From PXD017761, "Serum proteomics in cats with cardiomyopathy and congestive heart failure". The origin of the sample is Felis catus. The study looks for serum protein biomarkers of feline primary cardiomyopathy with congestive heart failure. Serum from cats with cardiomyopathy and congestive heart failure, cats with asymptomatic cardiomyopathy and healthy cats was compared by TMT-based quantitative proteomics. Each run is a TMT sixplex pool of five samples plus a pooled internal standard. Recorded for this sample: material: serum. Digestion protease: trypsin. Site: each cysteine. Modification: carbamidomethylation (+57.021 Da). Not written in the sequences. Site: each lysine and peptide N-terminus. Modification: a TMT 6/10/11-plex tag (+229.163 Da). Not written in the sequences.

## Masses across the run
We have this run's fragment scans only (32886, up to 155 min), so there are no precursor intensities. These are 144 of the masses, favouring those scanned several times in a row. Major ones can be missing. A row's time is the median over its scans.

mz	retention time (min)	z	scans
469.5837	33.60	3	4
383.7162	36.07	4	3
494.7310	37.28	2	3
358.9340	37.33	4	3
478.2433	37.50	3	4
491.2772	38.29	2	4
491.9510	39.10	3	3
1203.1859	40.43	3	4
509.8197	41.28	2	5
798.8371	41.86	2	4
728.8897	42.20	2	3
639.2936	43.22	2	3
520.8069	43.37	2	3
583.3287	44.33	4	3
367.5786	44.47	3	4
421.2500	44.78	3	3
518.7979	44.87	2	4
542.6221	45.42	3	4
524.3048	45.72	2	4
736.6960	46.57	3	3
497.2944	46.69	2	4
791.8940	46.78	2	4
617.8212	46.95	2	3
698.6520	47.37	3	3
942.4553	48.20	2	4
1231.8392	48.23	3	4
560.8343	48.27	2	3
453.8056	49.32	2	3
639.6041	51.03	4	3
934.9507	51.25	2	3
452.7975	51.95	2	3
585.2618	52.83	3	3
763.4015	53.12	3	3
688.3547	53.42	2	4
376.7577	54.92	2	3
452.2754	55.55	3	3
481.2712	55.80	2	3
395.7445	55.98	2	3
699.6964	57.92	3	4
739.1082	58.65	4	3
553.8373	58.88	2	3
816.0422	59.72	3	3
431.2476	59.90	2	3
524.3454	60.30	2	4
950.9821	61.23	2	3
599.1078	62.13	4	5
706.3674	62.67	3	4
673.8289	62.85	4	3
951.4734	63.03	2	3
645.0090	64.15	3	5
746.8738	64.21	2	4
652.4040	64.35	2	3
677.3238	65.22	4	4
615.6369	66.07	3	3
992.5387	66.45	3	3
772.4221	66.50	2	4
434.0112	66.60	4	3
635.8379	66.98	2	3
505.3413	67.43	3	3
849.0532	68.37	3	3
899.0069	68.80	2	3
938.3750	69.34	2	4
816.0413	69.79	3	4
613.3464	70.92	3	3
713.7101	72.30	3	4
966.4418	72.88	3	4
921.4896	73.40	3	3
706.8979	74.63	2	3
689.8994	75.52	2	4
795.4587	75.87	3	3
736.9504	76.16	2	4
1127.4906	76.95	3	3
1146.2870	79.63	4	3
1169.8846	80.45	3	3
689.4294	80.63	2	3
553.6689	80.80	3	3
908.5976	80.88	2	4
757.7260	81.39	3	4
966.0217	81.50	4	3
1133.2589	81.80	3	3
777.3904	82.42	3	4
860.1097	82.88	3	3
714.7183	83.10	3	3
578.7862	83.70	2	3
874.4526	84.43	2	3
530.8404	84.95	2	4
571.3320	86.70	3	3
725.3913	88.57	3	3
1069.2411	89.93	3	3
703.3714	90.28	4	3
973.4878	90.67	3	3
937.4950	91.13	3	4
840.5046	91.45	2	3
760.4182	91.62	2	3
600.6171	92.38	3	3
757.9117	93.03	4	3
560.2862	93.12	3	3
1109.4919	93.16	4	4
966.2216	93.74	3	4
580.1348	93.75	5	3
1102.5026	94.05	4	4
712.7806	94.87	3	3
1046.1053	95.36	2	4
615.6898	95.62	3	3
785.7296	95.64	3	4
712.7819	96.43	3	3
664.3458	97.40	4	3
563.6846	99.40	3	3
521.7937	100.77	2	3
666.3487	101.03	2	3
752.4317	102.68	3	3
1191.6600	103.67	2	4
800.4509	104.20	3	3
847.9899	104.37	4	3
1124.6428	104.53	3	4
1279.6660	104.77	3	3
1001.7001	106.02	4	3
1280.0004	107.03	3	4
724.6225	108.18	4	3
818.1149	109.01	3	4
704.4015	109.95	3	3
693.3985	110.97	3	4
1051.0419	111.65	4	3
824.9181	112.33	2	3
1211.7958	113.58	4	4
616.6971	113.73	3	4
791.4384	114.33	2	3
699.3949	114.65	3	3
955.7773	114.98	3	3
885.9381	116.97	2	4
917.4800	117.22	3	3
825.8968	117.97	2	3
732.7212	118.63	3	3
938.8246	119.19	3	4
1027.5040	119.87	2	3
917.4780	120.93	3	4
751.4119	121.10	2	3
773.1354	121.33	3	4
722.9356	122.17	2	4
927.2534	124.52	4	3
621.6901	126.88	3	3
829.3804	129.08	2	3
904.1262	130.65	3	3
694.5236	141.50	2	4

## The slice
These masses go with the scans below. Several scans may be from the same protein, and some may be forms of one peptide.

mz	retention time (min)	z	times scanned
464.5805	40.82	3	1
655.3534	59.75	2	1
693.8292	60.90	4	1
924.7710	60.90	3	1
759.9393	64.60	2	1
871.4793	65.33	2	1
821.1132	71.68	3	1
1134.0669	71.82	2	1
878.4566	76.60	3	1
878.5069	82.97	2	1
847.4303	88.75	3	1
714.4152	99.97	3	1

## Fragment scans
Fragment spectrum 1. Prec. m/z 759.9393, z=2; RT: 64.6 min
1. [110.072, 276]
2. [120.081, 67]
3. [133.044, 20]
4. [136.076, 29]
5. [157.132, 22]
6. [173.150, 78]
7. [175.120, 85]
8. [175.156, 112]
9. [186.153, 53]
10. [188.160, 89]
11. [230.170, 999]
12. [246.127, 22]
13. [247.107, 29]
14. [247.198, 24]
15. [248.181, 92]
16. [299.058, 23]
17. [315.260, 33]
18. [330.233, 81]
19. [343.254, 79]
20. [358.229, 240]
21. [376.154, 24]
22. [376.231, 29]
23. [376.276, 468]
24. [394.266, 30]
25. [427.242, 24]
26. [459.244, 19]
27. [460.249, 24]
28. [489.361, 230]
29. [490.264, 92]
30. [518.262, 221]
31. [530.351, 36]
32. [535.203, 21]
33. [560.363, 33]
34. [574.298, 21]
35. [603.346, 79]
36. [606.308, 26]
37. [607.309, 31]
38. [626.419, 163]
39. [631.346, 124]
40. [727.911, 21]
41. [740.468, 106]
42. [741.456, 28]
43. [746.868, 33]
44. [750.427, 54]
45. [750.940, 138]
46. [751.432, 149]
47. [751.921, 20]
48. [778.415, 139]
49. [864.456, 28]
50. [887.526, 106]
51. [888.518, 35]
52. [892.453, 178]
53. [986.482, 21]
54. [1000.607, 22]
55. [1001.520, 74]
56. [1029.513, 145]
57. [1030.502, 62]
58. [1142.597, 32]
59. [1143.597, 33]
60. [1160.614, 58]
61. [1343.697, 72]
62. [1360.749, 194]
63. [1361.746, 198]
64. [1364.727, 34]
Proposed peptide: QCIFNHLK at M+1
Confidence in the match: high
Source protein: Sushi domain-containing protein (CFH, A0ABI7ZF47)
Interpreted peaks:
| m/z | ion |
|---|---|
| 376.276 | y1 |
| 489.361 | y2 |
| 626.419 | y3 |
| 740.468 | y4 |
| 887.526 | y5 |
| 1000.607 | y6 |
| 358.229 | b1 |
| 518.262 | b2 |
| 631.346 | b3 |
| 778.415 | b4 |
| 892.453 | b5 |
| 1029.513 | b6 |
| 1142.597 | b7 |
| 330.233 | a1 |
| 490.264 | a2 |
| 603.346 | a3 |
| 864.456 | a5 |
| 1001.520 | a6 |
| 750.427 | precursor-H2O++ |
| 110.072 | imm H |
| 120.081 | imm F |
| 133.044 | imm C(cam) |
| 230.170 | intact tag |
| 1143.597 | b7 iso1 |

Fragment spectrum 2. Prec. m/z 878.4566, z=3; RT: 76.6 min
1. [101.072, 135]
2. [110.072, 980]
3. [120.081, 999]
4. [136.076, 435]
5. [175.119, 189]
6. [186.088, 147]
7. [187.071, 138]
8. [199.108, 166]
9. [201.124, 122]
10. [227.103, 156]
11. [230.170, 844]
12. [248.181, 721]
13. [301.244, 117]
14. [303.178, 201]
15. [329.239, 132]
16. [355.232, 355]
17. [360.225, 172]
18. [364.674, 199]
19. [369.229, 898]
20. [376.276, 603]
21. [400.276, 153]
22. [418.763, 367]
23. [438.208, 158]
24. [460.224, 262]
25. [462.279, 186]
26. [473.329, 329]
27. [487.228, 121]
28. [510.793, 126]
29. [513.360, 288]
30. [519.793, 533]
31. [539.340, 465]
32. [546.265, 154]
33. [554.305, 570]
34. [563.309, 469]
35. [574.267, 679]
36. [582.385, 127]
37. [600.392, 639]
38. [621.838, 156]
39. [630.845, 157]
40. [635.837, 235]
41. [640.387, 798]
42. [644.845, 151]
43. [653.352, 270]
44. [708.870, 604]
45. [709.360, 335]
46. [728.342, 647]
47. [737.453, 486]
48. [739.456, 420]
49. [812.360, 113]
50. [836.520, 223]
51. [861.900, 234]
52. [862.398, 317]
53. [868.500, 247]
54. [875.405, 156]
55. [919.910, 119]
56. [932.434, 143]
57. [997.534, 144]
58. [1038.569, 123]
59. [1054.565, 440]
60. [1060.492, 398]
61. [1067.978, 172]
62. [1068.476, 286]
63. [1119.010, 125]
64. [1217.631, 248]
Proposed peptide: GILSHVSDSYQYGEEVTYK
Confidence in the match: high
Source protein: Sushi domain-containing protein (CFH, A0ABI7ZF47)
Interpreted peaks:
| m/z | ion |
|---|---|
| 376.276 | y1 |
| 539.340 | y2 |
| 640.387 | y3 |
| 739.456 | y4 |
| 868.500 | y5 |
| 997.534 | y6 |
| 1054.565 | y7 |
| 1217.631 | y8 |
| 400.276 | b2 |
| 513.360 | b3 |
| 600.392 | b4 |
| 737.453 | b5 |
| 369.229 | b5++ |
| 836.520 | b6 |
| 418.763 | b6++ |
| 462.279 | b7++ |
| 519.793 | b8++ |
| 563.309 | b9++ |
| 644.845 | b10++ |
| 708.870 | b11++ |
| 582.385 | b4-H2O |
| 360.225 | b5-H2O++ |
| 510.793 | b8-H2O++ |
| 554.305 | b9-H2O++ |
| 635.837 | b10-H2O++ |
| 187.071 | int(GE) |
| 201.124 | int(LS) |
| 101.072 | imm Q |
| 110.072 | imm H |
| 136.076 | imm Y |
| 230.170 | intact tag |

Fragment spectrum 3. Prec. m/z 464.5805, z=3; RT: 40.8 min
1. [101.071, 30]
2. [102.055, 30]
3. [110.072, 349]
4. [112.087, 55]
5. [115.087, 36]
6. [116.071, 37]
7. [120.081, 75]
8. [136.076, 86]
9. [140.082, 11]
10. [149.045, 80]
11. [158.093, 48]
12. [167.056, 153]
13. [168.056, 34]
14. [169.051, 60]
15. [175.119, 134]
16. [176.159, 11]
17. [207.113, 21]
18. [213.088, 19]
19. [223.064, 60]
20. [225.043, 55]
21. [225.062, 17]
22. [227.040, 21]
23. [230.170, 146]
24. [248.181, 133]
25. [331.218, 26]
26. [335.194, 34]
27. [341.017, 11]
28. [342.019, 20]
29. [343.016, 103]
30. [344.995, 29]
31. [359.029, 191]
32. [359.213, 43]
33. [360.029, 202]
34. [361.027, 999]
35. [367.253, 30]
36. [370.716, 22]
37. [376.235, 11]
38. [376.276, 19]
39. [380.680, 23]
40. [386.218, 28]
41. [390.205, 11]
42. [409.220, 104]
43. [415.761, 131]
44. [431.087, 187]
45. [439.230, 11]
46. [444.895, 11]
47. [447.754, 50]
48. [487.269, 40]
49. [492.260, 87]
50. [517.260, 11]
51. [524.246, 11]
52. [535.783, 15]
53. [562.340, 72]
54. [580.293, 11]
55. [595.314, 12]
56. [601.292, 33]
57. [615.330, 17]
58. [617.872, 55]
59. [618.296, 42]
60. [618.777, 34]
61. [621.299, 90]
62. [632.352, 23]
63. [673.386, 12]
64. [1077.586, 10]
Proposed peptide: EQQRPDSFR
Confidence in the match: high
Source protein: Hexose-6-phosphate dehydrogenase/glucose 1-dehydrogenase (H6PD, A0ABI8AH70)
Interpreted peaks:
| m/z | ion |
|---|---|
| 175.119 | y1 |
| 409.220 | y3 |
| 524.246 | y4 |
| 621.299 | y5 |
| 517.260 | y8++ |
| 359.213 | b1 |
| 487.269 | b2 |
| 615.330 | b3 |
| 386.218 | b4++ |
| 492.260 | b6++ |
| 535.783 | b7++ |
| 158.093 | y1-NH3 |
| 331.218 | a1 |
| 101.071 | imm Q |
| 102.055 | imm E |
| 112.087 | imm R-NH3 |
| 120.081 | imm F |
| 230.170 | intact tag |

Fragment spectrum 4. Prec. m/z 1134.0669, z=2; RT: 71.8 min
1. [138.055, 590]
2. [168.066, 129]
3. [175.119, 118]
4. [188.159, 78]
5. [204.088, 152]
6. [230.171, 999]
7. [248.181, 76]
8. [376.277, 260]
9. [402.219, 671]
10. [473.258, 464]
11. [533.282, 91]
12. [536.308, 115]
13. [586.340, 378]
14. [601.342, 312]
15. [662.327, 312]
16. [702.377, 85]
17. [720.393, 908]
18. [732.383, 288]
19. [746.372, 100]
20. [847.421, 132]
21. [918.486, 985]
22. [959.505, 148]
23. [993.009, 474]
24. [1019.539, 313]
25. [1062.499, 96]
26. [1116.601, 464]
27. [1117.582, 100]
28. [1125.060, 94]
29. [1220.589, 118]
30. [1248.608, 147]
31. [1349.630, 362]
Proposed peptide: GDAICTASGWTPTPSCK
Confidence in the match: high
Source protein: Sushi domain-containing protein (CFH, A0ABI7ZF47)
Interpreted peaks:
| m/z | ion |
|---|---|
| 376.277 | y1 |
| 536.308 | y2 |
| 720.393 | y4 |
| 918.486 | y6 |
| 1019.539 | y7 |
| 402.219 | b2 |
| 473.258 | b3 |
| 586.340 | b4 |
| 746.372 | b5 |
| 847.421 | b6 |
| 1062.499 | b9 |
| 1349.630 | b11 |
| 702.377 | y4-H2O |
| 1125.060 | precursor-H2O++ |
| 230.171 | intact tag |

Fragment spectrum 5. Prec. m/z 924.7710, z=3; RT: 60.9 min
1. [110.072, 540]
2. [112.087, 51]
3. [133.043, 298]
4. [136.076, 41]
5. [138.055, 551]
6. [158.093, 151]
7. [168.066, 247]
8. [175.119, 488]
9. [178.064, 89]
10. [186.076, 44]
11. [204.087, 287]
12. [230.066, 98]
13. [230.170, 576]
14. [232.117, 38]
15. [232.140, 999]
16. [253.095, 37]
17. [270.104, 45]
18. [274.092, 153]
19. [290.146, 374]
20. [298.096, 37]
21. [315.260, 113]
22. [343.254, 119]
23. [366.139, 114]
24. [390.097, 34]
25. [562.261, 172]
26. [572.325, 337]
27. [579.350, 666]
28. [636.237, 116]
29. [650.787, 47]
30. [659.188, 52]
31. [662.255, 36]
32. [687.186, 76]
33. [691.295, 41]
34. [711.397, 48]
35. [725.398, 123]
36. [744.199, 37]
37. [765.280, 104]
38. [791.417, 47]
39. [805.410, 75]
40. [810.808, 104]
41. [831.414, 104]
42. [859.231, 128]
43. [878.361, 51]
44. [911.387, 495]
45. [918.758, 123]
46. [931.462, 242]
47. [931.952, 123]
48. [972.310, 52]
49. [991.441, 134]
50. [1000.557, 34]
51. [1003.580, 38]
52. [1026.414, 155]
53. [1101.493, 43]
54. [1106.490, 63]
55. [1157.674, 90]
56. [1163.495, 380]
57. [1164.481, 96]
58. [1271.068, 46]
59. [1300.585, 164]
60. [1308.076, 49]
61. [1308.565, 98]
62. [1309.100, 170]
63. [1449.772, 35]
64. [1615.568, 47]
Proposed peptide: LNDKLDYECHDGYESQDGR
Confidence in the match: high
Source protein: Sushi domain-containing protein (CFH, A0ABI7ZF47)
Interpreted peaks:
| m/z | ion |
|---|---|
| 175.119 | y1 |
| 232.140 | y2 |
| 562.261 | y5 |
| 691.295 | y6 |
| 911.387 | y8 |
| 1026.414 | y9 |
| 662.255 | y11++ |
| 343.254 | b1 |
| 572.325 | b3 |
| 579.350 | b6++ |
| 725.398 | b8++ |
| 805.410 | b9++ |
| 931.462 | b11++ |
| 158.093 | y1-NH3 |
| 315.260 | a1 |
| 918.758 | precursor-H2O+++ |
| 253.095 | int(HD) |
| 270.104 | int(CH-CO) |
| 298.096 | int(CH) |
| 110.072 | imm H |
| 112.087 | imm R-NH3 |
| 133.043 | imm C(cam) |
| 136.076 | imm Y |
| 230.170 | intact tag |

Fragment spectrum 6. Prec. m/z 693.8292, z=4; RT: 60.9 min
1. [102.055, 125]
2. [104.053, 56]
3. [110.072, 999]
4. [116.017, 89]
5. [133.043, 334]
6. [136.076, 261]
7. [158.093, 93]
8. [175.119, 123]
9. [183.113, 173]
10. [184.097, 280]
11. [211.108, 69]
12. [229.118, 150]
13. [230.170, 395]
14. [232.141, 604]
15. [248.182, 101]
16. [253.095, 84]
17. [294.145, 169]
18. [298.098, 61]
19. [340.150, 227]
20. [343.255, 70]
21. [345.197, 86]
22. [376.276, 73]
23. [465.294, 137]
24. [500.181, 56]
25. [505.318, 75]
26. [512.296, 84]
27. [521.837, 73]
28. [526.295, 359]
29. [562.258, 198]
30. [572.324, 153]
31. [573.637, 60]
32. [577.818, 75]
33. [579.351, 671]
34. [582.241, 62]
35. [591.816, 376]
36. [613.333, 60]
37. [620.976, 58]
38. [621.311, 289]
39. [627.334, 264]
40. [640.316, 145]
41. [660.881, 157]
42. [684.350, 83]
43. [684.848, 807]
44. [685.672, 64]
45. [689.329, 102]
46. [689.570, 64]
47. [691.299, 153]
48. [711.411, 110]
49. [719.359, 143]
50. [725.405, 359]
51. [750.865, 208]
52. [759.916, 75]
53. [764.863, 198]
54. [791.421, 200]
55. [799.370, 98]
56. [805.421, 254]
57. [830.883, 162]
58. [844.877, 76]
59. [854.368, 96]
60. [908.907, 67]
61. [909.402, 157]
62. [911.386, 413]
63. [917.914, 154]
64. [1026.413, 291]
Same neutral mass as scan 5, in a different charge state and at about the same time. Recurring here: scan 5's b8++, b9++, y1, y2, y5, y6, y8 and y9.
Proposed peptide: LNDKLDYECHDGYESQDGR
Confidence in the match: high
Source protein: Sushi domain-containing protein (CFH, A0ABI7ZF47)
Interpreted peaks:
| m/z | ion |
|---|---|
| 175.119 | y1 |
| 232.141 | y2 |
| 562.258 | y5 |
| 691.299 | y6 |
| 854.368 | y7 |
| 911.386 | y8 |
| 1026.413 | y9 |
| 582.241 | y10++ |
| 343.255 | b1 |
| 572.324 | b3 |
| 465.294 | b4++ |
| 521.837 | b5++ |
| 579.351 | b6++ |
| 660.881 | b7++ |
| 725.405 | b8++ |
| 805.421 | b9++ |
| 621.311 | b11+++ |
| 640.316 | b12+++ |
| 158.093 | y1-NH3 |
| 689.329 | precursor-H2O++++ |
| 689.570 | precursor-NH3++++ |
| 229.118 | int(LD) |
| 253.095 | int(HD) |
| 298.098 | int(CH) |
| 102.055 | imm E |
| 110.072 | imm H |
| 133.043 | imm C(cam) |
| 136.076 | imm Y |
| 230.170 | intact tag |

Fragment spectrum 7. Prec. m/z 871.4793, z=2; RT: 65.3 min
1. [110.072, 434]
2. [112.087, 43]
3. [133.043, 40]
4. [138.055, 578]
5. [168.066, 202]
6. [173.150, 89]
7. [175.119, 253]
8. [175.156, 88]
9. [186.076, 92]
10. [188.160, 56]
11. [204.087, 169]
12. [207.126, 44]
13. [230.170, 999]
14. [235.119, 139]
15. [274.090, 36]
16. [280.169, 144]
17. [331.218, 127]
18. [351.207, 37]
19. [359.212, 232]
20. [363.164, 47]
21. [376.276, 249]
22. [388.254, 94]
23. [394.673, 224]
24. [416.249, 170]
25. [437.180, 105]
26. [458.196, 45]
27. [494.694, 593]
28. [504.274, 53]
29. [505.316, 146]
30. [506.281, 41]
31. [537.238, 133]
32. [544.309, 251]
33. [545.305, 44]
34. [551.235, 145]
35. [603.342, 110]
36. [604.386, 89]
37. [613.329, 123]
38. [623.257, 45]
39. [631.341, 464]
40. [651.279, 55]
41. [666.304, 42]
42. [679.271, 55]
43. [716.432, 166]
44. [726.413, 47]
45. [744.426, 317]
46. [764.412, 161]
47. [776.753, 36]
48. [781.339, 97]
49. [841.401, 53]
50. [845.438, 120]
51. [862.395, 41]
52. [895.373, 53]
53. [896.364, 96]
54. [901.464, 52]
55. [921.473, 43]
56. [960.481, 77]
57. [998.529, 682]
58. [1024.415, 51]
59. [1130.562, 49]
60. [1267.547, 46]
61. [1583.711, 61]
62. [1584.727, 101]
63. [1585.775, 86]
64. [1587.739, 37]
Proposed peptide: WQSIPHCVEK
Confidence in the match: high
Source protein: Sushi domain-containing protein (CFH, A0ABI7ZF47)
Interpreted peaks:
| m/z | ion |
|---|---|
| 376.276 | y1 |
| 505.316 | y2 |
| 604.386 | y3 |
| 764.412 | y4 |
| 998.529 | y6 |
| 416.249 | b1 |
| 544.309 | b2 |
| 631.341 | b3 |
| 744.426 | b4 |
| 613.329 | b3-H2O |
| 726.413 | b4-H2O |
| 388.254 | a1 |
| 603.342 | a3 |
| 716.432 | a4 |
| 623.257 | int(PHCVE) |
| 110.072 | imm H |
| 133.043 | imm C(cam) |
| 230.170 | intact tag |

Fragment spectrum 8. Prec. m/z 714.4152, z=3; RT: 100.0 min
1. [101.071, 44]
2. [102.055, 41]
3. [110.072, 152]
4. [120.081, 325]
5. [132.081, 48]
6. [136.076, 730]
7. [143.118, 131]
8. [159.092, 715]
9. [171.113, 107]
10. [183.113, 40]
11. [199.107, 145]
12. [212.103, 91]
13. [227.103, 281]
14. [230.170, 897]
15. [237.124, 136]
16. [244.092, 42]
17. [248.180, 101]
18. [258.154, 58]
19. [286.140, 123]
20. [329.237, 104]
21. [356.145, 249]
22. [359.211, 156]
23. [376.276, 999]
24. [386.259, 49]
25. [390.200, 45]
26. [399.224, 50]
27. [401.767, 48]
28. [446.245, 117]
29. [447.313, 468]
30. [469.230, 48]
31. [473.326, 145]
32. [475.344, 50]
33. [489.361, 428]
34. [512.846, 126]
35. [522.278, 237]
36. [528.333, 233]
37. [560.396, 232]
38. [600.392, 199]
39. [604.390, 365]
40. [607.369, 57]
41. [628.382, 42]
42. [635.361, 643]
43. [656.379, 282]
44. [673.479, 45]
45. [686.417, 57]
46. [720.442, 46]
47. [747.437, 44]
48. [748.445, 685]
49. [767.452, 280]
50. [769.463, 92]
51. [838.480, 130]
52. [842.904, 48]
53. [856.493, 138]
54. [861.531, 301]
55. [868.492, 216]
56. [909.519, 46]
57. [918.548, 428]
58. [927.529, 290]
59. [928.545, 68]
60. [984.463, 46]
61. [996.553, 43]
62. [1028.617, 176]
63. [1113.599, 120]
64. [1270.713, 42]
Proposed peptide: ESPLISAWPEELIAK
Confidence in the match: high
Source protein: Hexose-6-phosphate dehydrogenase/glucose 1-dehydrogenase (H6PD, A0ABI8AH70)
Interpreted peaks:
| m/z | ion |
|---|---|
| 376.276 | y1 |
| 447.313 | y2 |
| 560.396 | y3 |
| 673.479 | y4 |
| 401.767 | y5++ |
| 1028.617 | y7 |
| 359.211 | b1 |
| 446.245 | b2 |
| 656.379 | b4 |
| 769.463 | b5 |
| 856.493 | b6 |
| 927.529 | b7 |
| 1113.599 | b8 |
| 838.480 | b6-H2O |
| 909.519 | b7-H2O |
| 628.382 | a4 |
| 356.145 | int(PEE) |
| 469.230 | int(PEEL) |
| 102.055 | imm E |
| 159.092 | imm W |
| 230.170 | intact tag |
Further peaks fit a co-eluting peptide: EYLILGLDGATYDLK [z=3] - y2 489.361, b2 522.278, b3 635.361, b4 748.445, y4 767.452, b5 861.531, y5 868.492, b6 918.548, y7 996.553

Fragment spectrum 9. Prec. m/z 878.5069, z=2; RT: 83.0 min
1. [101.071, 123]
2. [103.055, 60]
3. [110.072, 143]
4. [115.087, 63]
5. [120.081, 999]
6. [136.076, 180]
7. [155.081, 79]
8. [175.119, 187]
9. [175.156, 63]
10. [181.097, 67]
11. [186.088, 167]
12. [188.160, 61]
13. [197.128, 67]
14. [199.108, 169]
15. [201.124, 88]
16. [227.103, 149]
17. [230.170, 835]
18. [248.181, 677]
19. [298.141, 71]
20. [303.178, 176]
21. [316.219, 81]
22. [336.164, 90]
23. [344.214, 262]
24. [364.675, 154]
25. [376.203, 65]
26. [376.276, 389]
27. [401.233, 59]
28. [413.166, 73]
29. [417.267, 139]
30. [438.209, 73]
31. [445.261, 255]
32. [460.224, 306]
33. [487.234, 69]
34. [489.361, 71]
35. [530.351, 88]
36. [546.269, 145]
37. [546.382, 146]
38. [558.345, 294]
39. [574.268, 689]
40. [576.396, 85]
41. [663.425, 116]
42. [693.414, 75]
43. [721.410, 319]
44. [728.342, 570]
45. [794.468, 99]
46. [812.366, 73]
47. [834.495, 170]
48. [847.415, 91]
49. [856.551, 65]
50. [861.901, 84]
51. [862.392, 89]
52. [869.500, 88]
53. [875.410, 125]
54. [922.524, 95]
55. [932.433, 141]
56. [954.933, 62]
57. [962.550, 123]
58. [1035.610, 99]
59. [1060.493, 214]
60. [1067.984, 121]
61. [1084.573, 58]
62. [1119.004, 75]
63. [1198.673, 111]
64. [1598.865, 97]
Proposed peptide: NTLYLQMSSLK
Confidence in the match: high
Interpreted peaks:
| m/z | ion |
|---|---|
| 376.276 | y1 |
| 489.361 | y2 |
| 576.396 | y3 |
| 663.425 | y4 |
| 794.468 | y5 |
| 922.524 | y6 |
| 1035.610 | y7 |
| 1198.673 | y8 |
| 344.214 | b1 |
| 445.261 | b2 |
| 558.345 | b3 |
| 721.410 | b4 |
| 834.495 | b5 |
| 962.550 | b6 |
| 316.219 | a1 |
| 417.267 | a2 |
| 530.351 | a3 |
| 693.414 | a4 |
| 869.500 | precursor-H2O++ |
| 460.224 | int(LQMS) |
| 101.071 | imm Q |
| 136.076 | imm Y |
| 230.170 | intact tag |

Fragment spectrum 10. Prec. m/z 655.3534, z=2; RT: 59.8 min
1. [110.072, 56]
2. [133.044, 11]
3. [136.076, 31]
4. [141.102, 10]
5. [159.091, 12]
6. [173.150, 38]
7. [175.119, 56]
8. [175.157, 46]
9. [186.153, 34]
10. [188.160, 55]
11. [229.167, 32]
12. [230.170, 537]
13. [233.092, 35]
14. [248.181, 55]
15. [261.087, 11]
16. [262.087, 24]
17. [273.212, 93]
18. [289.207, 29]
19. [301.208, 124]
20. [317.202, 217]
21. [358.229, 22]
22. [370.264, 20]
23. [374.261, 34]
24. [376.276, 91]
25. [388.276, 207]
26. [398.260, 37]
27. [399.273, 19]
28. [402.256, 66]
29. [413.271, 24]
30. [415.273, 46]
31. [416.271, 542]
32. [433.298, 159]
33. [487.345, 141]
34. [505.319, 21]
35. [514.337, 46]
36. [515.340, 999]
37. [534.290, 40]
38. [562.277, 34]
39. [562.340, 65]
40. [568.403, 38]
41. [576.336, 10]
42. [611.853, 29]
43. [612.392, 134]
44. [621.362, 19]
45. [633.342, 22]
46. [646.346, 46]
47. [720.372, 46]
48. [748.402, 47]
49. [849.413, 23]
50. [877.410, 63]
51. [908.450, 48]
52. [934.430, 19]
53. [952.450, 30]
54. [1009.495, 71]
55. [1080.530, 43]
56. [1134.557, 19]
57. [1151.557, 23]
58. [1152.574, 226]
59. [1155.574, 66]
Proposed peptide: ATCWEGK
Confidence in the match: high
Source protein: Sushi domain-containing protein (CFH, A0ABI7ZF47)
Interpreted peaks:
| m/z | ion |
|---|---|
| 376.276 | y1 |
| 433.298 | y2 |
| 562.340 | y3 |
| 908.450 | y5 |
| 1009.495 | y6 |
| 301.208 | b1 |
| 402.256 | b2 |
| 877.410 | b5 |
| 934.430 | b6 |
| 416.271 | y2-NH3 |
| 273.212 | a1 |
| 374.261 | a2 |
| 534.290 | a3 |
| 849.413 | a5 |
| 646.346 | precursor-H2O++ |
| 133.044 | imm C(cam) |
| 159.091 | imm W |
| 230.170 | intact tag |

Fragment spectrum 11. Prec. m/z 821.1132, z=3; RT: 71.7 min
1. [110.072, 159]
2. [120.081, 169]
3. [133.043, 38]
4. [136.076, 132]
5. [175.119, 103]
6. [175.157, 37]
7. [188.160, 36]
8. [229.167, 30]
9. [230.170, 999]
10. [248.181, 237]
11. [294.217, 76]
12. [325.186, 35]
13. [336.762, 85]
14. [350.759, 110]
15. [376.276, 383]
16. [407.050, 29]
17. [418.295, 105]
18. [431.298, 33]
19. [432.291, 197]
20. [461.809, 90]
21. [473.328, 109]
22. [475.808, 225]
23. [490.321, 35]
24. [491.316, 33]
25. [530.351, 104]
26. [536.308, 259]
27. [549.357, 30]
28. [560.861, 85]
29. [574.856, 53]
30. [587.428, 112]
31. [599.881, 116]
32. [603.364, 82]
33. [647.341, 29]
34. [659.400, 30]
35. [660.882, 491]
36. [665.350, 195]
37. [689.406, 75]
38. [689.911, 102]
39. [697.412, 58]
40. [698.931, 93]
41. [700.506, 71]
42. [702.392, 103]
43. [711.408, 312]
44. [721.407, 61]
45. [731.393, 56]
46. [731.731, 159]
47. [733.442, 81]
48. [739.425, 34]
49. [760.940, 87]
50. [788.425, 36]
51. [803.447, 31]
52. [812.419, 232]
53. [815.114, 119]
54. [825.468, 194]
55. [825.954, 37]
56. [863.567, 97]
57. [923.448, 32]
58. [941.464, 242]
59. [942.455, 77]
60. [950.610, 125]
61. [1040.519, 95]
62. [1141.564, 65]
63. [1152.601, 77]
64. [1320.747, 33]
Proposed peptide: KLYSPTGDTVEFECK
Confidence in the match: high
Source protein: Sushi domain-containing protein (CFH, A0ABI7ZF47)
Interpreted peaks:
| m/z | ion |
|---|---|
| 376.276 | y1 |
| 536.308 | y2 |
| 665.350 | y3 |
| 812.419 | y4 |
| 941.464 | y5 |
| 1040.519 | y6 |
| 1141.564 | y7 |
| 587.428 | b1 |
| 294.217 | b1++ |
| 700.506 | b2 |
| 350.759 | b2++ |
| 863.567 | b3 |
| 432.291 | b3++ |
| 950.610 | b4 |
| 475.808 | b4++ |
| 574.856 | b6++ |
| 603.364 | b7++ |
| 1320.747 | b8 |
| 660.882 | b8++ |
| 711.408 | b9++ |
| 760.940 | b10++ |
| 825.468 | b11++ |
| 647.341 | y3-H2O |
| 923.448 | y5-H2O |
| 702.392 | b9-H2O++ |
| 815.114 | precursor-H2O+++ |
| 120.081 | imm F |
| 133.043 | imm C(cam) |
| 136.076 | imm Y |
| 230.170 | intact tag |

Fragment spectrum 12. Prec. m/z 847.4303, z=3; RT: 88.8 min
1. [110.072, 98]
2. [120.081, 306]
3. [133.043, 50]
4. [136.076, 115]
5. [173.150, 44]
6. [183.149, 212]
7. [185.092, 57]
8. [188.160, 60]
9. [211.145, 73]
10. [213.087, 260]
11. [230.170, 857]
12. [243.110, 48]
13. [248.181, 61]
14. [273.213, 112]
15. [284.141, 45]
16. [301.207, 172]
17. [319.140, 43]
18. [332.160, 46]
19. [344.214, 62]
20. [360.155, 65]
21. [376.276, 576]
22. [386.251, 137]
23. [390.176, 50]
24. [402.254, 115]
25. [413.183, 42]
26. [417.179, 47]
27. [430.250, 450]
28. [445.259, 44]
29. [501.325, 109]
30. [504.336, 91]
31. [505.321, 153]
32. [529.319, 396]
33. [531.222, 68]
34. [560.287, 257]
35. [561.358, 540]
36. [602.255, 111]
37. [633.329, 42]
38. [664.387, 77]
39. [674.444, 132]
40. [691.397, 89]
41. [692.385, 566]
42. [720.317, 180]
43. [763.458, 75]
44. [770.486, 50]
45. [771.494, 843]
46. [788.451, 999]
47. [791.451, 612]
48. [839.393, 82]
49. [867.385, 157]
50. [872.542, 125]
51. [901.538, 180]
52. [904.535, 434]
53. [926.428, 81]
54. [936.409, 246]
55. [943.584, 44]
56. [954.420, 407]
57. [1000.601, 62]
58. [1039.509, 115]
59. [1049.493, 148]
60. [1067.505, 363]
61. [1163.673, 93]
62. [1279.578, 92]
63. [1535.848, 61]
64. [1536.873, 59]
Proposed peptide: NTDCFSLPDFGNATPIGQK
Confidence in the match: fairly high
Source protein: Sushi domain-containing protein (CFH, A0ABI7ZF47)
Interpreted peaks:
| m/z | ion |
|---|---|
| 376.276 | y1 |
| 504.336 | y2 |
| 561.358 | y3 |
| 674.444 | y4 |
| 771.494 | y5 |
| 386.251 | y5++ |
| 872.542 | y6 |
| 943.584 | y7 |
| 529.319 | y8++ |
| 344.214 | b1 |
| 445.259 | b2 |
| 560.287 | b3 |
| 720.317 | b4 |
| 867.385 | b5 |
| 954.420 | b6 |
| 1067.505 | b7 |
| 1279.578 | b9 |
| 1039.509 | y17-H2O++ |
| 936.409 | b6-H2O |
| 1049.493 | b7-H2O |
| 839.393 | a5 |
| 926.428 | a6 |
| 183.149 | int(LP-CO) |
| 185.092 | int(PD-CO) |
| 211.145 | int(LP) |
| 213.087 | int(PD) |
| 243.110 | int(GNA) |
| 319.140 | int(FGN) |
| 360.155 | int(PDF) |
| 390.176 | int(FGNA) |
| 417.179 | int(PDFG) |
| 531.222 | int(PDFGN) |
| 602.255 | int(PDFGNA) |
| 120.081 | imm F |
| 133.043 | imm C(cam) |
| 230.170 | intact tag |
Further peaks fit a co-eluting peptide: AEVYVIPWEK [z=2] - b2 430.250, y2 505.321, y3 691.397, b4 692.385, y4 788.451, b5 791.451, y5 901.538, b6 904.535, y6 1000.601, y7 1163.673

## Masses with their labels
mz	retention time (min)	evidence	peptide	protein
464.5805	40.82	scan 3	EQQRPDSFR	H6PD
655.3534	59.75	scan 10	ATCWEGK	CFH
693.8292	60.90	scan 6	LNDKLDYECHDGYESQDGR	CFH
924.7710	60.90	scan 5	LNDKLDYECHDGYESQDGR	CFH
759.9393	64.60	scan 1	QCIFNHLK at M+1	CFH
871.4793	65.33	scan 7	WQSIPHCVEK	CFH
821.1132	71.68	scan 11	KLYSPTGDTVEFECK	CFH
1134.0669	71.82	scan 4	GDAICTASGWTPTPSCK	CFH
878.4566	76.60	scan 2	GILSHVSDSYQYGEEVTYK	CFH
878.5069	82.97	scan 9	NTLYLQMSSLK	-
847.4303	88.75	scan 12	NTDCFSLPDFGNATPIGQK	CFH
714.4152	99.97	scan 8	ESPLISAWPEELIAK	H6PD

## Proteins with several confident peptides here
- Scans 1, 2, 4, 5, 6, 7, 10, 11 and 12: 8 peptides of Sushi domain-containing protein (CFH, A0ABI7ZF47). These scans cover residues 247-263, 388-395, 528-546, 857-866, 947-965, 993-1011, 1136-1150 and 1164-1170 of its 1181 residues.
- Scans 3 and 8: 2 peptides of Hexose-6-phosphate dehydrogenase/glucose 1-dehydrogenase (H6PD, A0ABI8AH70). These scans cover residues 491-499 and 721-735 of its 960 residues.